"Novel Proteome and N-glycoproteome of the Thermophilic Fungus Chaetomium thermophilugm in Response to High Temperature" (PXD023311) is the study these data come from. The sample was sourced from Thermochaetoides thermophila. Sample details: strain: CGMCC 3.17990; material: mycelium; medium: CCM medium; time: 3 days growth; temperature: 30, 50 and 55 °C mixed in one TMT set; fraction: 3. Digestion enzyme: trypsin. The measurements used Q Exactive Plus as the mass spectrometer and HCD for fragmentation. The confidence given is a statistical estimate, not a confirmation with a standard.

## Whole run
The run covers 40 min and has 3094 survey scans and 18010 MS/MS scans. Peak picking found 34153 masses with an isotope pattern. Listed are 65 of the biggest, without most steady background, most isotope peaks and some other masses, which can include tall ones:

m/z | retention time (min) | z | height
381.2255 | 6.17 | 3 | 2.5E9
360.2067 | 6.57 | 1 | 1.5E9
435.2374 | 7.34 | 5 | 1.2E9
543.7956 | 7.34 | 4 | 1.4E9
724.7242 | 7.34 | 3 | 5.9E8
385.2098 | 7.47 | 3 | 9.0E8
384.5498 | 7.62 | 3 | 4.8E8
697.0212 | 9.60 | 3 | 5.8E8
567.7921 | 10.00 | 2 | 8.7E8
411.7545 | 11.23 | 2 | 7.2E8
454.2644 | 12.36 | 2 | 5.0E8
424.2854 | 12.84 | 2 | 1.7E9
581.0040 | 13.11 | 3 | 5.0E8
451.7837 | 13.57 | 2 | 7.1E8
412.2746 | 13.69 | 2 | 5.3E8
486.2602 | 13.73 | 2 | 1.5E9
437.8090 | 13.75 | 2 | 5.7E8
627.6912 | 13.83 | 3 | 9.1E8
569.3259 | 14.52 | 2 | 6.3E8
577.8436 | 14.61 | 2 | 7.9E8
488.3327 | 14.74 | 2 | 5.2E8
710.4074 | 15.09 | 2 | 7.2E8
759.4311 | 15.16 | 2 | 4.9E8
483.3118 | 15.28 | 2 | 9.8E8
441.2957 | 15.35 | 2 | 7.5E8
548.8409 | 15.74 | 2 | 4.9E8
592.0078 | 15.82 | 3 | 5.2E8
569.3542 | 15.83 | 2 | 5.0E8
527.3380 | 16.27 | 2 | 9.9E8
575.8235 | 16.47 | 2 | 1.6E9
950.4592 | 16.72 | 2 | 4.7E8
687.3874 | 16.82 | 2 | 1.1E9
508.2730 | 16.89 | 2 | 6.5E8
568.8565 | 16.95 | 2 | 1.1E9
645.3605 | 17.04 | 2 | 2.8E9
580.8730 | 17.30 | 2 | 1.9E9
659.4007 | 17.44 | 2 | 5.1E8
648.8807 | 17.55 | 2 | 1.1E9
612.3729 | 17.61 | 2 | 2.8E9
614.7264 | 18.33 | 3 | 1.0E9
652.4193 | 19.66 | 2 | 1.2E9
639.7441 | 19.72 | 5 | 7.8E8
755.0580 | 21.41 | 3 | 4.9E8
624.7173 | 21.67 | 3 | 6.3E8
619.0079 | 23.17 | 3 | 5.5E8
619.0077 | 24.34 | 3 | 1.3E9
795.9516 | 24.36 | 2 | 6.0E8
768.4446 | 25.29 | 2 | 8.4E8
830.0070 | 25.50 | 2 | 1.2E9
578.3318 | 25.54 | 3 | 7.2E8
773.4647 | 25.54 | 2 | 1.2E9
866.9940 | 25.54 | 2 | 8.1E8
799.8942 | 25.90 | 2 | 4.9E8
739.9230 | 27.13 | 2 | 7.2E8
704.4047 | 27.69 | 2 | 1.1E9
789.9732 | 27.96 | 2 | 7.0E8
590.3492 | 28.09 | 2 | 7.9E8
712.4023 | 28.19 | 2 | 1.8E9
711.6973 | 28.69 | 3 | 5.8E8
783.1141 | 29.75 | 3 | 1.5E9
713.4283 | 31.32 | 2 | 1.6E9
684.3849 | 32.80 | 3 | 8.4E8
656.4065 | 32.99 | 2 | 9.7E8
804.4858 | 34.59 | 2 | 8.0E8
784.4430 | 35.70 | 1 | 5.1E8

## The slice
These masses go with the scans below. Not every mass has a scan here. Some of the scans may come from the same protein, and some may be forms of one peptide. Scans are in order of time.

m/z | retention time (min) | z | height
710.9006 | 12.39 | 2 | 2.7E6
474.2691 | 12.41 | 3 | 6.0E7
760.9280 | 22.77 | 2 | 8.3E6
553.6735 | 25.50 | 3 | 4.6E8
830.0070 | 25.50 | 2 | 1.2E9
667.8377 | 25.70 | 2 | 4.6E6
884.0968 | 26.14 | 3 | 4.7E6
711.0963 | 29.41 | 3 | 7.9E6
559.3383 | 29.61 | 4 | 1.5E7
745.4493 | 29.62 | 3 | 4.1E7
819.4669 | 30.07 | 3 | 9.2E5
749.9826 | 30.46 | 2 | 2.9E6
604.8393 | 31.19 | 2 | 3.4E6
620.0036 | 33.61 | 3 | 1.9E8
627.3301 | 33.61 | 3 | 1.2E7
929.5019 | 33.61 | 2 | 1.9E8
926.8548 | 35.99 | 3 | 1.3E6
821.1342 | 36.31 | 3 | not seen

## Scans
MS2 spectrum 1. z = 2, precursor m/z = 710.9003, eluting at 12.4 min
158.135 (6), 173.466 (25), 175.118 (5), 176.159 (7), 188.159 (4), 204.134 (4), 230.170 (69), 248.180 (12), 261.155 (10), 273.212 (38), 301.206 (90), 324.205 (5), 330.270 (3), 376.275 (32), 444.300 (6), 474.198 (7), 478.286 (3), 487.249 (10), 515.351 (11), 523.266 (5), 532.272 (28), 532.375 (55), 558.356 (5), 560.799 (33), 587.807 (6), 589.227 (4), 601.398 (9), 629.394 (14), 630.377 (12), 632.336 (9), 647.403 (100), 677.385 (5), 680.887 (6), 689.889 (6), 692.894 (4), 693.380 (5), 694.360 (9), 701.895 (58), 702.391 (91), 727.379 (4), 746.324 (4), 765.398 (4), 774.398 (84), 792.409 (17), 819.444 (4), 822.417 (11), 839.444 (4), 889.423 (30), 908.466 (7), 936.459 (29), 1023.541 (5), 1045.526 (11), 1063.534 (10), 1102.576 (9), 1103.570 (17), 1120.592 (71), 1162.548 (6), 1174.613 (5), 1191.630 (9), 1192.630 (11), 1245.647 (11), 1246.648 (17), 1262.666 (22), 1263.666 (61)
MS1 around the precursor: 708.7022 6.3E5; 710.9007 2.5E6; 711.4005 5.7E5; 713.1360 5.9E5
Possible sequences:
1) (+229.16)-APGFGDN(+0.98)RK(+229.16) (high)
Protein: Mitochondrial heat shock protein 60-like protein (CTHT_0006080, G0RYB3, Chaetomium thermophilum)
Peak labels:
m/z 376.275: y1
m/z 532.375: y2
m/z 647.403: y3
m/z 819.444: y5
m/z 1023.541: y7
m/z 1120.592: y8
m/z 560.799: y8²⁺
m/z 301.206: b1
m/z 774.398: b6
m/z 889.423: b7
m/z 1045.526: b8
m/z 523.266: b8²⁺
m/z 515.351: y2-NH3
m/z 629.394: y3-H2O
m/z 630.377: y3-NH3
m/z 1102.576: y8-H2O
m/z 1103.570: y8-NH3
m/z 273.212: a1
m/z 701.895: p-H2O²⁺
m/z 702.391: p-NH3²⁺
m/z 474.198: int. PGFGD
m/z 589.227: int. PGFGDN(+0.98)
m/z 230.170: whole tag

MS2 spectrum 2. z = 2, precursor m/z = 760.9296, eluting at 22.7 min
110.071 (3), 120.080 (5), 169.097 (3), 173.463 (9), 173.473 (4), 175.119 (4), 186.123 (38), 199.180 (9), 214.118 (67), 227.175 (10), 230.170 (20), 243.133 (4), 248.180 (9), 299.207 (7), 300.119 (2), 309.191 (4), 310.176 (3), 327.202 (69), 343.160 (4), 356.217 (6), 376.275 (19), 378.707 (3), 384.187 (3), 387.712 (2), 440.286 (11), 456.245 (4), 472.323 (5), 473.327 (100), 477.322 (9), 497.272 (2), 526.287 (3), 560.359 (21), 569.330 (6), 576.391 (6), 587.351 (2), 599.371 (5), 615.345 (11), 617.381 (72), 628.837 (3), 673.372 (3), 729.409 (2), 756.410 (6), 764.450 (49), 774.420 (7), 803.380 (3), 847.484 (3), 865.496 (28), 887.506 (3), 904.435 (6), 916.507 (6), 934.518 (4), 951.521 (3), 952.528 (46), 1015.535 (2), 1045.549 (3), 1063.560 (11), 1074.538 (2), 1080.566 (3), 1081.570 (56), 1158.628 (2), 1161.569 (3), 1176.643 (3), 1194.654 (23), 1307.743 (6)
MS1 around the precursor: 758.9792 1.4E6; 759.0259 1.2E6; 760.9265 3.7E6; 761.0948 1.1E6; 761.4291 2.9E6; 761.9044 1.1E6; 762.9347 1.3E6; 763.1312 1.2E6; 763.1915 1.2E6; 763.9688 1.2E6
Possible sequences:
1) NVLIESTFGSPK(+229.16) (high)
Protein: Mitochondrial heat shock protein 60-like protein (CTHT_0006080, G0RYB3, Chaetomium thermophilum)
Peak labels:
m/z 376.275: y1
m/z 473.327: y2
m/z 560.359: y3
m/z 617.381: y4
m/z 764.450: y5
m/z 865.496: y6
m/z 952.528: y7
m/z 1081.570: y8
m/z 1194.654: y9
m/z 1307.743: y10
m/z 214.118: b2
m/z 327.202: b3
m/z 440.286: b4
m/z 569.330: b5
m/z 599.371: y4-H2O
m/z 847.484: y6-H2O
m/z 934.518: y7-H2O
m/z 1063.560: y8-H2O
m/z 1176.643: y9-H2O
m/z 309.191: b3-H2O
m/z 310.176: b3-NH3
m/z 186.123: a2
m/z 299.207: a3
m/z 199.180: int. LI-CO
m/z 227.175: int. LI
m/z 243.133: int. IE
m/z 356.217: int. LIE
m/z 120.080: Imm-F
m/z 230.170: whole tag

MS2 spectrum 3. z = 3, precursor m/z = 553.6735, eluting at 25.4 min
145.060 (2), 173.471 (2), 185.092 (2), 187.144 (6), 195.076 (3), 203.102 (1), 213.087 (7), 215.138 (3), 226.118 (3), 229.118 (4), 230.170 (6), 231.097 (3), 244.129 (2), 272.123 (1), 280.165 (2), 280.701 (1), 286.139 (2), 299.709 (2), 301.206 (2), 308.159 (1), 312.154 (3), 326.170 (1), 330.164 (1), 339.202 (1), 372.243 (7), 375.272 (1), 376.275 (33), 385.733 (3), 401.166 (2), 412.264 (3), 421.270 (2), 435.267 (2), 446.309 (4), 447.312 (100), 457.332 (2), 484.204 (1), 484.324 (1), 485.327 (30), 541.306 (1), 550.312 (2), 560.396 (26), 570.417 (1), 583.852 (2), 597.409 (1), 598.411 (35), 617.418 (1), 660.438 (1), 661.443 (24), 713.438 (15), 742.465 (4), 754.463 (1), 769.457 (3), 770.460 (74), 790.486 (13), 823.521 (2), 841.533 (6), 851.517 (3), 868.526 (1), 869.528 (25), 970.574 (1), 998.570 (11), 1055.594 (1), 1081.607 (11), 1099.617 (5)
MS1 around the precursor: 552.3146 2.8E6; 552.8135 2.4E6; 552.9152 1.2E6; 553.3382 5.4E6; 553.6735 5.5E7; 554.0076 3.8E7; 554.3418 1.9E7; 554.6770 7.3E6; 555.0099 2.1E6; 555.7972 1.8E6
Possible sequences:
1) (+229.16)-AALLN(+0.98)GVETLAK(+229.16) (high)
Protein: Mitochondrial heat shock protein 60-like protein (CTHT_0006080, G0RYB3, Chaetomium thermophilum)
Peak labels:
m/z 376.275: y1
m/z 447.312: y2
m/z 560.396: y3
m/z 280.701: y3²⁺
m/z 661.443: y4
m/z 790.486: y5
m/z 301.206: b1
m/z 372.243: b2
m/z 485.327: b3
m/z 598.411: b4
m/z 713.438: b5
m/z 770.460: b6
m/z 869.528: b7
m/z 998.570: b8
m/z 1099.617: b9
m/z 851.517: b7-H2O
m/z 1081.607: b9-H2O
m/z 457.332: a3
m/z 570.417: a4
m/z 742.465: a6
m/z 841.533: a7
m/z 970.574: a8
m/z 187.144: int. TL-CO
m/z 203.102: int. ET-CO
m/z 213.087: int. ET-H2O
m/z 215.138: int. TL
m/z 229.118: int. LN(+0.98)
m/z 231.097: int. ET
m/z 272.123: int. N(+0.98)GV
m/z 286.139: int. LN(+0.98)G
m/z 312.154: int. VET-H2O
m/z 330.164: int. VET
m/z 401.166: int. N(+0.98)GVE
m/z 230.170: whole tag

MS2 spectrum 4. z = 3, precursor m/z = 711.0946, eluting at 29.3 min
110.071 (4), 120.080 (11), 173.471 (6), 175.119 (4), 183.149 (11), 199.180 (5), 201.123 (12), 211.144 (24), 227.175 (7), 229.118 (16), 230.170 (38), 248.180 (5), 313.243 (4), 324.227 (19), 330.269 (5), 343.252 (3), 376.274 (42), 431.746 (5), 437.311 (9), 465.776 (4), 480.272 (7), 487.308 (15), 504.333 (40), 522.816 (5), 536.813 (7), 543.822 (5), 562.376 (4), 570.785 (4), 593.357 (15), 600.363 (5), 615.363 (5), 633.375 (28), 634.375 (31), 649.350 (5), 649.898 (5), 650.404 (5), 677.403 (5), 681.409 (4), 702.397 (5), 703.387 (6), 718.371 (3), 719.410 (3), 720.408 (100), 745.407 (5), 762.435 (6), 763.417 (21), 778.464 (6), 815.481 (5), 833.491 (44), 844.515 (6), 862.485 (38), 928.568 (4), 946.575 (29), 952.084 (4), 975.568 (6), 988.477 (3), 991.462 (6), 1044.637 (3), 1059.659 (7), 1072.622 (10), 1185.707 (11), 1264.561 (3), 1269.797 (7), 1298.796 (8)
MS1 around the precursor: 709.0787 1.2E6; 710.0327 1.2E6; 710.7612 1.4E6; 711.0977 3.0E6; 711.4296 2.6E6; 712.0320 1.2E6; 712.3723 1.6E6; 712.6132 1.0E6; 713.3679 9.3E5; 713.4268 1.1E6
Possible sequences:
1) VEFEK(+229.16)PLILLSEQK(+229.16) (high)
Protein: Mitochondrial heat shock protein 60-like protein (CTHT_0006080, G0RYB3, Chaetomium thermophilum)
Peak labels:
m/z 376.274: y1
m/z 504.333: y2
m/z 633.375: y3
m/z 720.408: y4
m/z 833.491: y5
m/z 946.575: y6
m/z 1059.659: y7
m/z 1269.797: y9
m/z 952.084: y12²⁺
m/z 229.118: b2
m/z 862.485: b5
m/z 431.746: b5²⁺
m/z 480.272: b6²⁺
m/z 1072.622: b7
m/z 536.813: b7²⁺
m/z 1185.707: b8
m/z 593.357: b8²⁺
m/z 1298.796: b9
m/z 649.898: b9²⁺
m/z 487.308: y2-NH3
m/z 615.363: y3-H2O
m/z 702.397: y4-H2O
m/z 703.387: y4-NH3
m/z 815.481: y5-H2O
m/z 928.568: y6-H2O
m/z 201.123: a2
m/z 183.149: int. PL-CO
m/z 199.180: int. LI-CO
m/z 211.144: int. PL
m/z 227.175: int. LI
m/z 324.227: int. PLI
m/z 437.311: int. PLIL
m/z 634.375: int. FEK(+229.16)
m/z 763.417: int. EFEK(+229.16)
m/z 120.080: Imm-F
m/z 230.170: whole tag
m/z 650.404: b9²⁺ isotope

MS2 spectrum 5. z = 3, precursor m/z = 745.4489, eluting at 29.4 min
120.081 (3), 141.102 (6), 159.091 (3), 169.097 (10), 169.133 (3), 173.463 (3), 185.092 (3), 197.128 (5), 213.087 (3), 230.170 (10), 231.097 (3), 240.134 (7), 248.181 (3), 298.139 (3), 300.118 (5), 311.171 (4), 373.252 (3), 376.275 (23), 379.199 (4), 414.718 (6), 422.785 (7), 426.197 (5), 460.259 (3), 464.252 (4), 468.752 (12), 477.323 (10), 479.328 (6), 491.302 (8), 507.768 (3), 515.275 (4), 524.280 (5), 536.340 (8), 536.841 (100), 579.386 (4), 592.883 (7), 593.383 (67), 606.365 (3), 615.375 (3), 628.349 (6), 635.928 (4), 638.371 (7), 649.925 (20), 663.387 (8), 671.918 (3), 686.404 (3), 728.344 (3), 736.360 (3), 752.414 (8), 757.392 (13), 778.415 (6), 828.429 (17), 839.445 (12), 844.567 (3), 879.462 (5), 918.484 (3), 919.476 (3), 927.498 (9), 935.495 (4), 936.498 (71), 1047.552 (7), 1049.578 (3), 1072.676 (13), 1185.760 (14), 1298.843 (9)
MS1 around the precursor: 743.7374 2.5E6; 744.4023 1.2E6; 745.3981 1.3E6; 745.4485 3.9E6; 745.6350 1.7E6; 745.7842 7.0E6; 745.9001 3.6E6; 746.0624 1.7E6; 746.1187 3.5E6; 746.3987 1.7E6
Possible sequences:
1) (+229.16)-K(+229.16)SAVLDLIPSNFDK(+229.16) (high)
Protein: protein disulfide-isomerase (CTHT_0065740, G0SGB6, Chaetomium thermophilum)
Peak labels:
m/z 376.275: y1
m/z 491.302: y2
m/z 638.371: y3
m/z 752.414: y4
m/z 839.445: y5
m/z 936.498: y6
m/z 468.752: y6²⁺
m/z 1049.578: y7
m/z 373.252: b3²⁺
m/z 844.567: b4
m/z 422.785: b4²⁺
m/z 479.328: b5²⁺
m/z 1072.676: b6
m/z 536.841: b6²⁺
m/z 1185.760: b7
m/z 593.383: b7²⁺
m/z 1298.843: b8
m/z 649.925: b8²⁺
m/z 918.484: y6-H2O
m/z 919.476: y6-NH3
m/z 185.092: int. PS
m/z 120.081: Imm-F
m/z 230.170: whole tag

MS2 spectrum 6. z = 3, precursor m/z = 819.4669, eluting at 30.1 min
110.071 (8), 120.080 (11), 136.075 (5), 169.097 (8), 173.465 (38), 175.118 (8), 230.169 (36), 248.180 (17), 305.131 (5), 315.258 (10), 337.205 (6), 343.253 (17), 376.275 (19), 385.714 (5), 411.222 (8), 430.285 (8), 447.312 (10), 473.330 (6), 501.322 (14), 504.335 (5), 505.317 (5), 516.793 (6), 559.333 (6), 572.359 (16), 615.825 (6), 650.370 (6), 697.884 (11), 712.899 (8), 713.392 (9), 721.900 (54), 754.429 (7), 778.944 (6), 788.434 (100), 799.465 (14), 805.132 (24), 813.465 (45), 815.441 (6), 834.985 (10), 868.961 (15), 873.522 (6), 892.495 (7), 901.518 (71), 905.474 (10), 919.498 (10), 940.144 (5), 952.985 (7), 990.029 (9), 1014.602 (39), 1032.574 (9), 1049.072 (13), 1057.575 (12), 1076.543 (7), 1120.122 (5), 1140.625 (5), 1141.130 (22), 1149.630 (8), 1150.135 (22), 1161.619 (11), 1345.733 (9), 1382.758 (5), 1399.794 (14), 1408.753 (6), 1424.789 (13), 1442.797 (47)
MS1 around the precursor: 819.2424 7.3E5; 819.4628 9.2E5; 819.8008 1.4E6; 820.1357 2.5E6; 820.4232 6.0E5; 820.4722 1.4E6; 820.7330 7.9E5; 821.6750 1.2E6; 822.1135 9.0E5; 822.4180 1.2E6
Possible sequences:
1) (+229.16)-ISAATDIIPALEISHK(+229.16)M(+31.99)R (fairly high)
Protein: Mitochondrial heat shock protein 60-like protein (CTHT_0006080, G0RYB3, Chaetomium thermophilum)
Peak labels:
m/z 175.118: y1
m/z 919.498: y5
m/z 1032.574: y6
m/z 516.793: y6²⁺
m/z 1161.619: y7
m/z 1345.733: y9
m/z 1442.797: y10
m/z 721.900: y10²⁺
m/z 834.985: y12²⁺
m/z 892.495: y13²⁺
m/z 1057.575: y17²⁺
m/z 343.253: b1
m/z 430.285: b2
m/z 501.322: b3
m/z 572.359: b4
m/z 788.434: b6
m/z 901.518: b7
m/z 1014.602: b8
m/z 815.441: y4-NH3
m/z 1424.789: y10-H2O
m/z 712.899: y10-H2O²⁺
m/z 713.392: y10-NH3²⁺
m/z 315.258: a1
m/z 473.330: a3
m/z 873.522: a7
m/z 813.465: p-H2O³⁺
m/z 169.097: int. PA
m/z 411.222: int. PALE
m/z 110.071: Imm-H
m/z 230.169: whole tag

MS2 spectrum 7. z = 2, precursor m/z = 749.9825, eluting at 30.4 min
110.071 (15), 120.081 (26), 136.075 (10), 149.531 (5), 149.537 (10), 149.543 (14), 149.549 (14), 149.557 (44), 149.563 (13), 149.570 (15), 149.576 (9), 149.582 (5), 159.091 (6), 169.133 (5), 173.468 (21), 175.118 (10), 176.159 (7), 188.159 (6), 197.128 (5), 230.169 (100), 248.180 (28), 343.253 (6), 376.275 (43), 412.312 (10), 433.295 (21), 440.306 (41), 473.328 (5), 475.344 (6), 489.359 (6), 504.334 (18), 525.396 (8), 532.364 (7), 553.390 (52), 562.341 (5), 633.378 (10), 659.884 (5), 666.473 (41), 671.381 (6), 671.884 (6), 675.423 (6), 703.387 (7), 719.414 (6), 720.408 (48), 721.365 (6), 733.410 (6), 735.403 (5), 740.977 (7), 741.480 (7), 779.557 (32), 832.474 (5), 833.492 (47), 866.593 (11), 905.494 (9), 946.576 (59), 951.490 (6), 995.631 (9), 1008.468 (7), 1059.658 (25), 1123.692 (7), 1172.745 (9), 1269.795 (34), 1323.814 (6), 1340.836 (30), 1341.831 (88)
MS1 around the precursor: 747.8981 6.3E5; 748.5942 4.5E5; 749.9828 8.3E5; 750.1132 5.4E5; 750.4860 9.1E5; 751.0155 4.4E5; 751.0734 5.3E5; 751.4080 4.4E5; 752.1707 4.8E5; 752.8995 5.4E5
Against scan 4, this peptide measures about 632.31 Da lighter. Recurring here: that scan's y1, y2, y3, y4, y5, y6 and y7. Shifted by that mass: scan 4's b7 to 440.306 (b2 here), b8 to 553.390 (b3 here), b9 to 666.473 (b4 here).
Possible sequences:
1) (+229.16)-PLILLSEQK(+229.16) (high)
Protein: Mitochondrial heat shock protein 60-like protein (CTHT_0006080, G0RYB3, Chaetomium thermophilum)
Peak labels:
m/z 376.275: y1
m/z 504.334: y2
m/z 633.378: y3
m/z 720.408: y4
m/z 833.492: y5
m/z 946.576: y6
m/z 1059.658: y7
m/z 1172.745: y8
m/z 440.306: b2
m/z 553.390: b3
m/z 666.473: b4
m/z 779.557: b5
m/z 866.593: b6
m/z 995.631: b7
m/z 1123.692: b8
m/z 703.387: y4-NH3
m/z 412.312: a2
m/z 525.396: a3
m/z 740.977: p-H2O²⁺
m/z 230.169: whole tag
m/z 741.480: p-H2O²⁺ isotope

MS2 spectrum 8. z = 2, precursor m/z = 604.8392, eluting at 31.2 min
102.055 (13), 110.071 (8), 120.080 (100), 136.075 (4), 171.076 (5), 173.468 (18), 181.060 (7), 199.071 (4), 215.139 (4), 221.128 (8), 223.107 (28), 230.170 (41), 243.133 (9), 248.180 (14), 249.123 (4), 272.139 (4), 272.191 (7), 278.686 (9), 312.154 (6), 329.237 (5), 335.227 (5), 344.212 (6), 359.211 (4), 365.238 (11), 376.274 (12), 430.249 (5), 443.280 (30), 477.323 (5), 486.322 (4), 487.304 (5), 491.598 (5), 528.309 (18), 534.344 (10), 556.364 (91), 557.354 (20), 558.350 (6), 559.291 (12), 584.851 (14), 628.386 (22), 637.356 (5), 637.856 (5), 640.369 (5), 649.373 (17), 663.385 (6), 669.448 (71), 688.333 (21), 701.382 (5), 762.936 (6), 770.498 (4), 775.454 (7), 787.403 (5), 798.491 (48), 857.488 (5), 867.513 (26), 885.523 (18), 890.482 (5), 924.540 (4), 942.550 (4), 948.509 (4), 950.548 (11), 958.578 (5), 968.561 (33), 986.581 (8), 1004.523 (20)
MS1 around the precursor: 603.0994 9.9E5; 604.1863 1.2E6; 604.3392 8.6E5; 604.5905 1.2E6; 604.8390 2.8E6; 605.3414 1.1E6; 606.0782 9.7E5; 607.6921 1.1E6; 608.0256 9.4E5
Possible sequences:
1) (+229.16)-NVLIESTFG (high)
Protein: Mitochondrial heat shock protein 60-like protein (CTHT_0006080, G0RYB3, Chaetomium thermophilum)
Peak labels:
m/z 223.107: y2
m/z 344.212: b1
m/z 443.280: b2
m/z 556.364: b3
m/z 669.448: b4
m/z 798.491: b5
m/z 885.523: b6
m/z 867.513: b6-H2O
m/z 968.561: b7-H2O
m/z 770.498: a5
m/z 215.139: int. IE-CO
m/z 221.128: int. TF-CO
m/z 243.133: int. IE
m/z 249.123: int. TF
m/z 102.055: Imm-E
m/z 120.080: Imm-F
m/z 230.170: whole tag

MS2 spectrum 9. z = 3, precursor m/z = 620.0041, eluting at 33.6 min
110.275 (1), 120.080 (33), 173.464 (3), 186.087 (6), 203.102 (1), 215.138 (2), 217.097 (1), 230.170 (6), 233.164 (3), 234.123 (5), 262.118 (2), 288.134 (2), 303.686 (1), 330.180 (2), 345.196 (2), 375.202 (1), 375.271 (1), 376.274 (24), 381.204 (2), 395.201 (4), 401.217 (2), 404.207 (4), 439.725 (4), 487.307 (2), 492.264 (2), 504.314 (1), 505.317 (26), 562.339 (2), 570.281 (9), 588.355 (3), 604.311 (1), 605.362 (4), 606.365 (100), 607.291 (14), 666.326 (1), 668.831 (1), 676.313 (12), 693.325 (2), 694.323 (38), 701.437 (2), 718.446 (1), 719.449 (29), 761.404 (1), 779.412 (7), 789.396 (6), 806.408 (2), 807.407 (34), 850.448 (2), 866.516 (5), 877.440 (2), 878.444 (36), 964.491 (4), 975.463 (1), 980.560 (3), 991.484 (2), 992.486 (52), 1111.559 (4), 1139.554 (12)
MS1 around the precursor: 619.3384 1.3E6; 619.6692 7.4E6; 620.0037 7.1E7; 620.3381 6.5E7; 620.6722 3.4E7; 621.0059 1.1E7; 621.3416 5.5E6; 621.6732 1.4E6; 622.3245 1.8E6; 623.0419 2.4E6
Possible sequences:
1) (+229.16)-DFDSLANFITEK(+229.16) (high)
Protein: protein disulfide-isomerase (CTHT_0065740, G0SGB6, Chaetomium thermophilum)
Peak labels:
m/z 376.274: y1
m/z 505.317: y2
m/z 606.365: y3
m/z 303.686: y3²⁺
m/z 719.449: y4
m/z 866.516: y5
m/z 980.560: y6
m/z 345.196: b1
m/z 492.264: b2
m/z 607.291: b3
m/z 694.323: b4
m/z 807.407: b5
m/z 878.444: b6
m/z 992.486: b7
m/z 1139.554: b8
m/z 487.307: y2-H2O
m/z 588.355: y3-H2O
m/z 701.437: y4-H2O
m/z 676.313: b4-H2O
m/z 789.396: b5-H2O
m/z 975.463: b7-NH3
m/z 666.326: a4
m/z 779.412: a5
m/z 850.448: a6
m/z 964.491: a7
m/z 1111.559: a8
m/z 186.087: int. AN
m/z 215.138: int. IT
m/z 234.123: int. NF-CO
m/z 262.118: int. NF
m/z 375.202: int. NFI
m/z 120.080: Imm-F
m/z 230.170: whole tag

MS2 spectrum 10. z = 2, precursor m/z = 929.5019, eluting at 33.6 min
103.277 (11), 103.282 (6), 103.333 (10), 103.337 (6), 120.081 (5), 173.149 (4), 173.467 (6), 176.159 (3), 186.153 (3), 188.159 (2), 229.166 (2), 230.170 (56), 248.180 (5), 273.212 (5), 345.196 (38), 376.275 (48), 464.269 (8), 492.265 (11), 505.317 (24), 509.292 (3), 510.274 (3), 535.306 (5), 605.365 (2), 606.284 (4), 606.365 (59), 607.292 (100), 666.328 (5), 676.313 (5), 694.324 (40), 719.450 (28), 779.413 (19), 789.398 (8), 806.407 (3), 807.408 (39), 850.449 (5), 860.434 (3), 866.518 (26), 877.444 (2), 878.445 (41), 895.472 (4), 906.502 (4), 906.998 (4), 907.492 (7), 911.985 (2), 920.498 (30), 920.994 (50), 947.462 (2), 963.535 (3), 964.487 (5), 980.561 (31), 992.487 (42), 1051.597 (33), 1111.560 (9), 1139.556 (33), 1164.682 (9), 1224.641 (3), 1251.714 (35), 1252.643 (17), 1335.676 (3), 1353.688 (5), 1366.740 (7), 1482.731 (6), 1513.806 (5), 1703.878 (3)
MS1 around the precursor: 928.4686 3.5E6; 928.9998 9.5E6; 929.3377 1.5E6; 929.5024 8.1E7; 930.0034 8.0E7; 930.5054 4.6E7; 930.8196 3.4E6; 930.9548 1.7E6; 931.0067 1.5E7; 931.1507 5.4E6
The same neutral mass as scan 9, at another charge and at about the same time. Shared peaks include scan 9's b7, b8, y1, y2, y3, y4, y5 and y6.
Possible sequences:
1) (+229.16)-DFDSLANFITEK(+229.16) (high)
Protein: protein disulfide-isomerase (CTHT_0065740, G0SGB6, Chaetomium thermophilum)
Peak labels:
m/z 376.275: y1
m/z 505.317: y2
m/z 606.365: y3
m/z 719.450: y4
m/z 866.518: y5
m/z 980.561: y6
m/z 1051.597: y7
m/z 1164.682: y8
m/z 1251.714: y9
m/z 1366.740: y10
m/z 1513.806: y11
m/z 345.196: b1
m/z 492.265: b2
m/z 607.292: b3
m/z 694.324: b4
m/z 807.408: b5
m/z 878.445: b6
m/z 992.487: b7
m/z 1139.556: b8
m/z 1252.643: b9
m/z 1353.688: b10
m/z 1482.731: b11
m/z 963.535: y6-NH3
m/z 676.313: b4-H2O
m/z 789.398: b5-H2O
m/z 860.434: b6-H2O
m/z 1335.676: b10-H2O
m/z 464.269: a2
m/z 666.328: a4
m/z 779.413: a5
m/z 850.449: a6
m/z 964.487: a7
m/z 1111.560: a8
m/z 1224.641: a9
m/z 920.498: p-H2O²⁺
m/z 920.994: p-NH3²⁺
m/z 120.081: Imm-F
m/z 230.170: whole tag

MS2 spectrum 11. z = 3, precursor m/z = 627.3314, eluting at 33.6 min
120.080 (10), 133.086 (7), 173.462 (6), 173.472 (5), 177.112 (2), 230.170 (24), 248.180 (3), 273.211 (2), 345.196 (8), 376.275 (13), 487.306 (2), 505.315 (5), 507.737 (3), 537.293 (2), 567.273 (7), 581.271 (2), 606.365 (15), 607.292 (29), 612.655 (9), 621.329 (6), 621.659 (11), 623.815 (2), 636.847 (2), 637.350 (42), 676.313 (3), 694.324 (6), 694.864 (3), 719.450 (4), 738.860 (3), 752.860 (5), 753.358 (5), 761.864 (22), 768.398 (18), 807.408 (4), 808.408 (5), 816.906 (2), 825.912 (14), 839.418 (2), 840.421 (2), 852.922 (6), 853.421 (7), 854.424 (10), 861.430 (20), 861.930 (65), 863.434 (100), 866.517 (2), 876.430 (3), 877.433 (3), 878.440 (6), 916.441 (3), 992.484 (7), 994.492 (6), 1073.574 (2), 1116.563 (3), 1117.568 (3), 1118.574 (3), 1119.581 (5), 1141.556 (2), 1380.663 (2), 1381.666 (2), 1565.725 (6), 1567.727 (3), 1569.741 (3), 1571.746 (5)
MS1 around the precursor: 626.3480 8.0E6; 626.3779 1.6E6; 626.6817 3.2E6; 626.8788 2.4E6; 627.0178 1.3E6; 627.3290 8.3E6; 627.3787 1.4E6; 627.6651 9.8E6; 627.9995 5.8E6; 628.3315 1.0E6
Possible sequences: not identified

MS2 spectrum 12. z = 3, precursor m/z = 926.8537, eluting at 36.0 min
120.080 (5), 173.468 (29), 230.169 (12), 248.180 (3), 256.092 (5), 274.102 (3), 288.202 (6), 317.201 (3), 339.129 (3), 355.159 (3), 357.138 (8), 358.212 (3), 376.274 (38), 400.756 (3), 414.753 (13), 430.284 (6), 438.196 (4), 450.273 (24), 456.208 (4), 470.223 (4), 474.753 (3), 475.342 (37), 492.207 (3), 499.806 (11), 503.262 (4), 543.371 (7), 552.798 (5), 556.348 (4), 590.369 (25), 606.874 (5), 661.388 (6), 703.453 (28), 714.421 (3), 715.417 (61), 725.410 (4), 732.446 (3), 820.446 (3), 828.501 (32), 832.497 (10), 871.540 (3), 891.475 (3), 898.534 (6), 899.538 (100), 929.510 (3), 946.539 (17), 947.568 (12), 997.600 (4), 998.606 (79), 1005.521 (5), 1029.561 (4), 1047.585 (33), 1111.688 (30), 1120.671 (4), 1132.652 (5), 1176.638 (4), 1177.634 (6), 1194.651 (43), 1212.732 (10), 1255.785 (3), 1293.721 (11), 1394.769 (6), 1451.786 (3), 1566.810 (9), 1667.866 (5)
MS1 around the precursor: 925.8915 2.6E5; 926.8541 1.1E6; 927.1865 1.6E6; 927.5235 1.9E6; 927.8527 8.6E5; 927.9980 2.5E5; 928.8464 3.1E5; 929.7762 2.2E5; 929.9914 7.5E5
Possible sequences:
1) (+229.16)-SILGDIAVLTN(+0.98)GTVFTNELDVK(+229.16) (high)
Protein: Mitochondrial heat shock protein 60-like protein (CTHT_0006080, G0RYB3, Chaetomium thermophilum)
Peak labels:
m/z 376.274: y1
m/z 475.342: y2
m/z 590.369: y3
m/z 703.453: y4
m/z 832.497: y5
m/z 946.539: y6
m/z 1047.585: y7
m/z 1194.651: y8
m/z 1293.721: y9
m/z 1394.769: y10
m/z 1451.786: y11
m/z 1566.810: y12
m/z 1667.866: y13
m/z 317.201: b1
m/z 430.284: b2
m/z 543.371: b3
m/z 715.417: b5
m/z 828.501: b6
m/z 899.538: b7
m/z 998.606: b8
m/z 1111.688: b9
m/z 1212.732: b10
m/z 929.510: y6-NH3
m/z 1176.638: y8-H2O
m/z 1177.634: y8-NH3
m/z 871.540: a7
m/z 256.092: int. TN(+0.98)G-H2O
m/z 274.102: int. TN(+0.98)G
m/z 492.207: int. FTNE
m/z 120.080: Imm-F
m/z 230.169: whole tag

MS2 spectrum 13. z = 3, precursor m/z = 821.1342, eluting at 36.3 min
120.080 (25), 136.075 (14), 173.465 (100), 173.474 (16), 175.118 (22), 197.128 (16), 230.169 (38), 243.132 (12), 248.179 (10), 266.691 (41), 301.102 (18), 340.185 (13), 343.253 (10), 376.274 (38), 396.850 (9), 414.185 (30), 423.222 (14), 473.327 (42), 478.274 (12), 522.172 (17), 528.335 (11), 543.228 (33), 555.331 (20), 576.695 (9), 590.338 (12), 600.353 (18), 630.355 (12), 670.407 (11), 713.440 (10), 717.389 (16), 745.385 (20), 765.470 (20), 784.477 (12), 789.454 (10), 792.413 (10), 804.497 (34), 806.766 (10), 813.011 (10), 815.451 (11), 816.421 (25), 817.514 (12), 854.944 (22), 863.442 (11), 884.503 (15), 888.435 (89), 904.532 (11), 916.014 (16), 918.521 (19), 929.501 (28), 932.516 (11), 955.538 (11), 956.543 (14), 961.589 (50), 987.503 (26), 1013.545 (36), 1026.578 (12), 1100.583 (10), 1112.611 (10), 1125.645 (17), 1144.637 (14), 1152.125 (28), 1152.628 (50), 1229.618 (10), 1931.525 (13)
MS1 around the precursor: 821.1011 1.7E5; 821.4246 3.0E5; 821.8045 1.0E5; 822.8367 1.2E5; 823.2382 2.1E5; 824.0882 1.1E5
Possible sequences:
1) (+229.16)-GIQAAVDAVVEYLQQN(+0.98)K(+229.16)R (very low)
2) (+229.16)-GIQAAVDAVVEYLQQ(+0.98)NK(+229.16)R (very low)
3) (+229.16)-GIQAAVDAVVEYLQ(+0.98)QNK(+229.16)R (very low)
4) (+229.16)-GIQAAVDAVVEYLQQNK(+229.16)R with an M+1 precursor (very low)
Protein: Mitochondrial heat shock protein 60-like protein (CTHT_0006080, G0RYB3, Chaetomium thermophilum), if the peptide is right
Peak labels under the best match:
m/z 175.118: y1
m/z 266.691: y2²⁺
m/z 590.338: y7²⁺
m/z 789.454: y11²⁺
m/z 528.335: b3
m/z 670.407: b5
m/z 884.503: b7
m/z 955.538: b8
m/z 815.451: p-NH3³⁺
m/z 136.075: Imm-Y
m/z 230.169: whole tag

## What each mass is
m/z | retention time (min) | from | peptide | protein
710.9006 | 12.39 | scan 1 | (+229.16)-APGFGDN(+0.98)RK(+229.16) | Mitochondrial heat shock protein 60-like protein (G0RYB3)
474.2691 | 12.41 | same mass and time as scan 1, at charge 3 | (+229.16)-APGFGDN(+0.98)RK(+229.16) | Mitochondrial heat shock protein 60-like protein (G0RYB3)
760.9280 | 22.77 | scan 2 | NVLIESTFGSPK(+229.16) | Mitochondrial heat shock protein 60-like protein (G0RYB3)
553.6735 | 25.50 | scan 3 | (+229.16)-AALLN(+0.98)GVETLAK(+229.16) | Mitochondrial heat shock protein 60-like protein (G0RYB3)
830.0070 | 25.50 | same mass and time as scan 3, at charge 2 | (+229.16)-AALLN(+0.98)GVETLAK(+229.16) | Mitochondrial heat shock protein 60-like protein (G0RYB3)
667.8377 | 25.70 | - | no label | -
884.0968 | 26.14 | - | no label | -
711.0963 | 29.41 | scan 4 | VEFEK(+229.16)PLILLSEQK(+229.16) | Mitochondrial heat shock protein 60-like protein (G0RYB3)
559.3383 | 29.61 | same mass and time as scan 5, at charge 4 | (+229.16)-K(+229.16)SAVLDLIPSNFDK(+229.16) | protein disulfide-isomerase (G0SGB6)
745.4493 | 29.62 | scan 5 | (+229.16)-K(+229.16)SAVLDLIPSNFDK(+229.16) | protein disulfide-isomerase (G0SGB6)
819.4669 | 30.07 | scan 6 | (+229.16)-ISAATDIIPALEISHK(+229.16)M(+31.99)R | Mitochondrial heat shock protein 60-like protein (G0RYB3)
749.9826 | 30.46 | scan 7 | (+229.16)-PLILLSEQK(+229.16) | Mitochondrial heat shock protein 60-like protein (G0RYB3)
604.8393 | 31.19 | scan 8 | (+229.16)-NVLIESTFG | Mitochondrial heat shock protein 60-like protein (G0RYB3)
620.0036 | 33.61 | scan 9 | (+229.16)-DFDSLANFITEK(+229.16) | protein disulfide-isomerase (G0SGB6)
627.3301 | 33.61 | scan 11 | no label | -
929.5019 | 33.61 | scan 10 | (+229.16)-DFDSLANFITEK(+229.16) | protein disulfide-isomerase (G0SGB6)
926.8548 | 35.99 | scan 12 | (+229.16)-SILGDIAVLTN(+0.98)GTVFTNELDVK(+229.16) | Mitochondrial heat shock protein 60-like protein (G0RYB3)
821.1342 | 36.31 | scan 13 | (+229.16)-GIQAAVDAVVEYLQQN(+0.98)K(+229.16)R (only a guess) | Mitochondrial heat shock protein 60-like protein (G0RYB3), if the peptide is right

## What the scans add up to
- Scans 1, 2, 3, 4, 6, 7, 8 and 12: 8 peptides of Mitochondrial heat shock protein 60-like protein (CTHT_0006080, G0RYB3, Chaetomium thermophilum). These scans cover residues 40-51, 63-74, 239-270 and 304-334 of its 575 residues. Scan 13 may belong here too.
- Scans 5, 9 and 10: 2 peptides of protein disulfide-isomerase (CTHT_0065740, G0SGB6, Chaetomium thermophilum). These scans cover residues 19-32 and 117-128 of its 372 residues.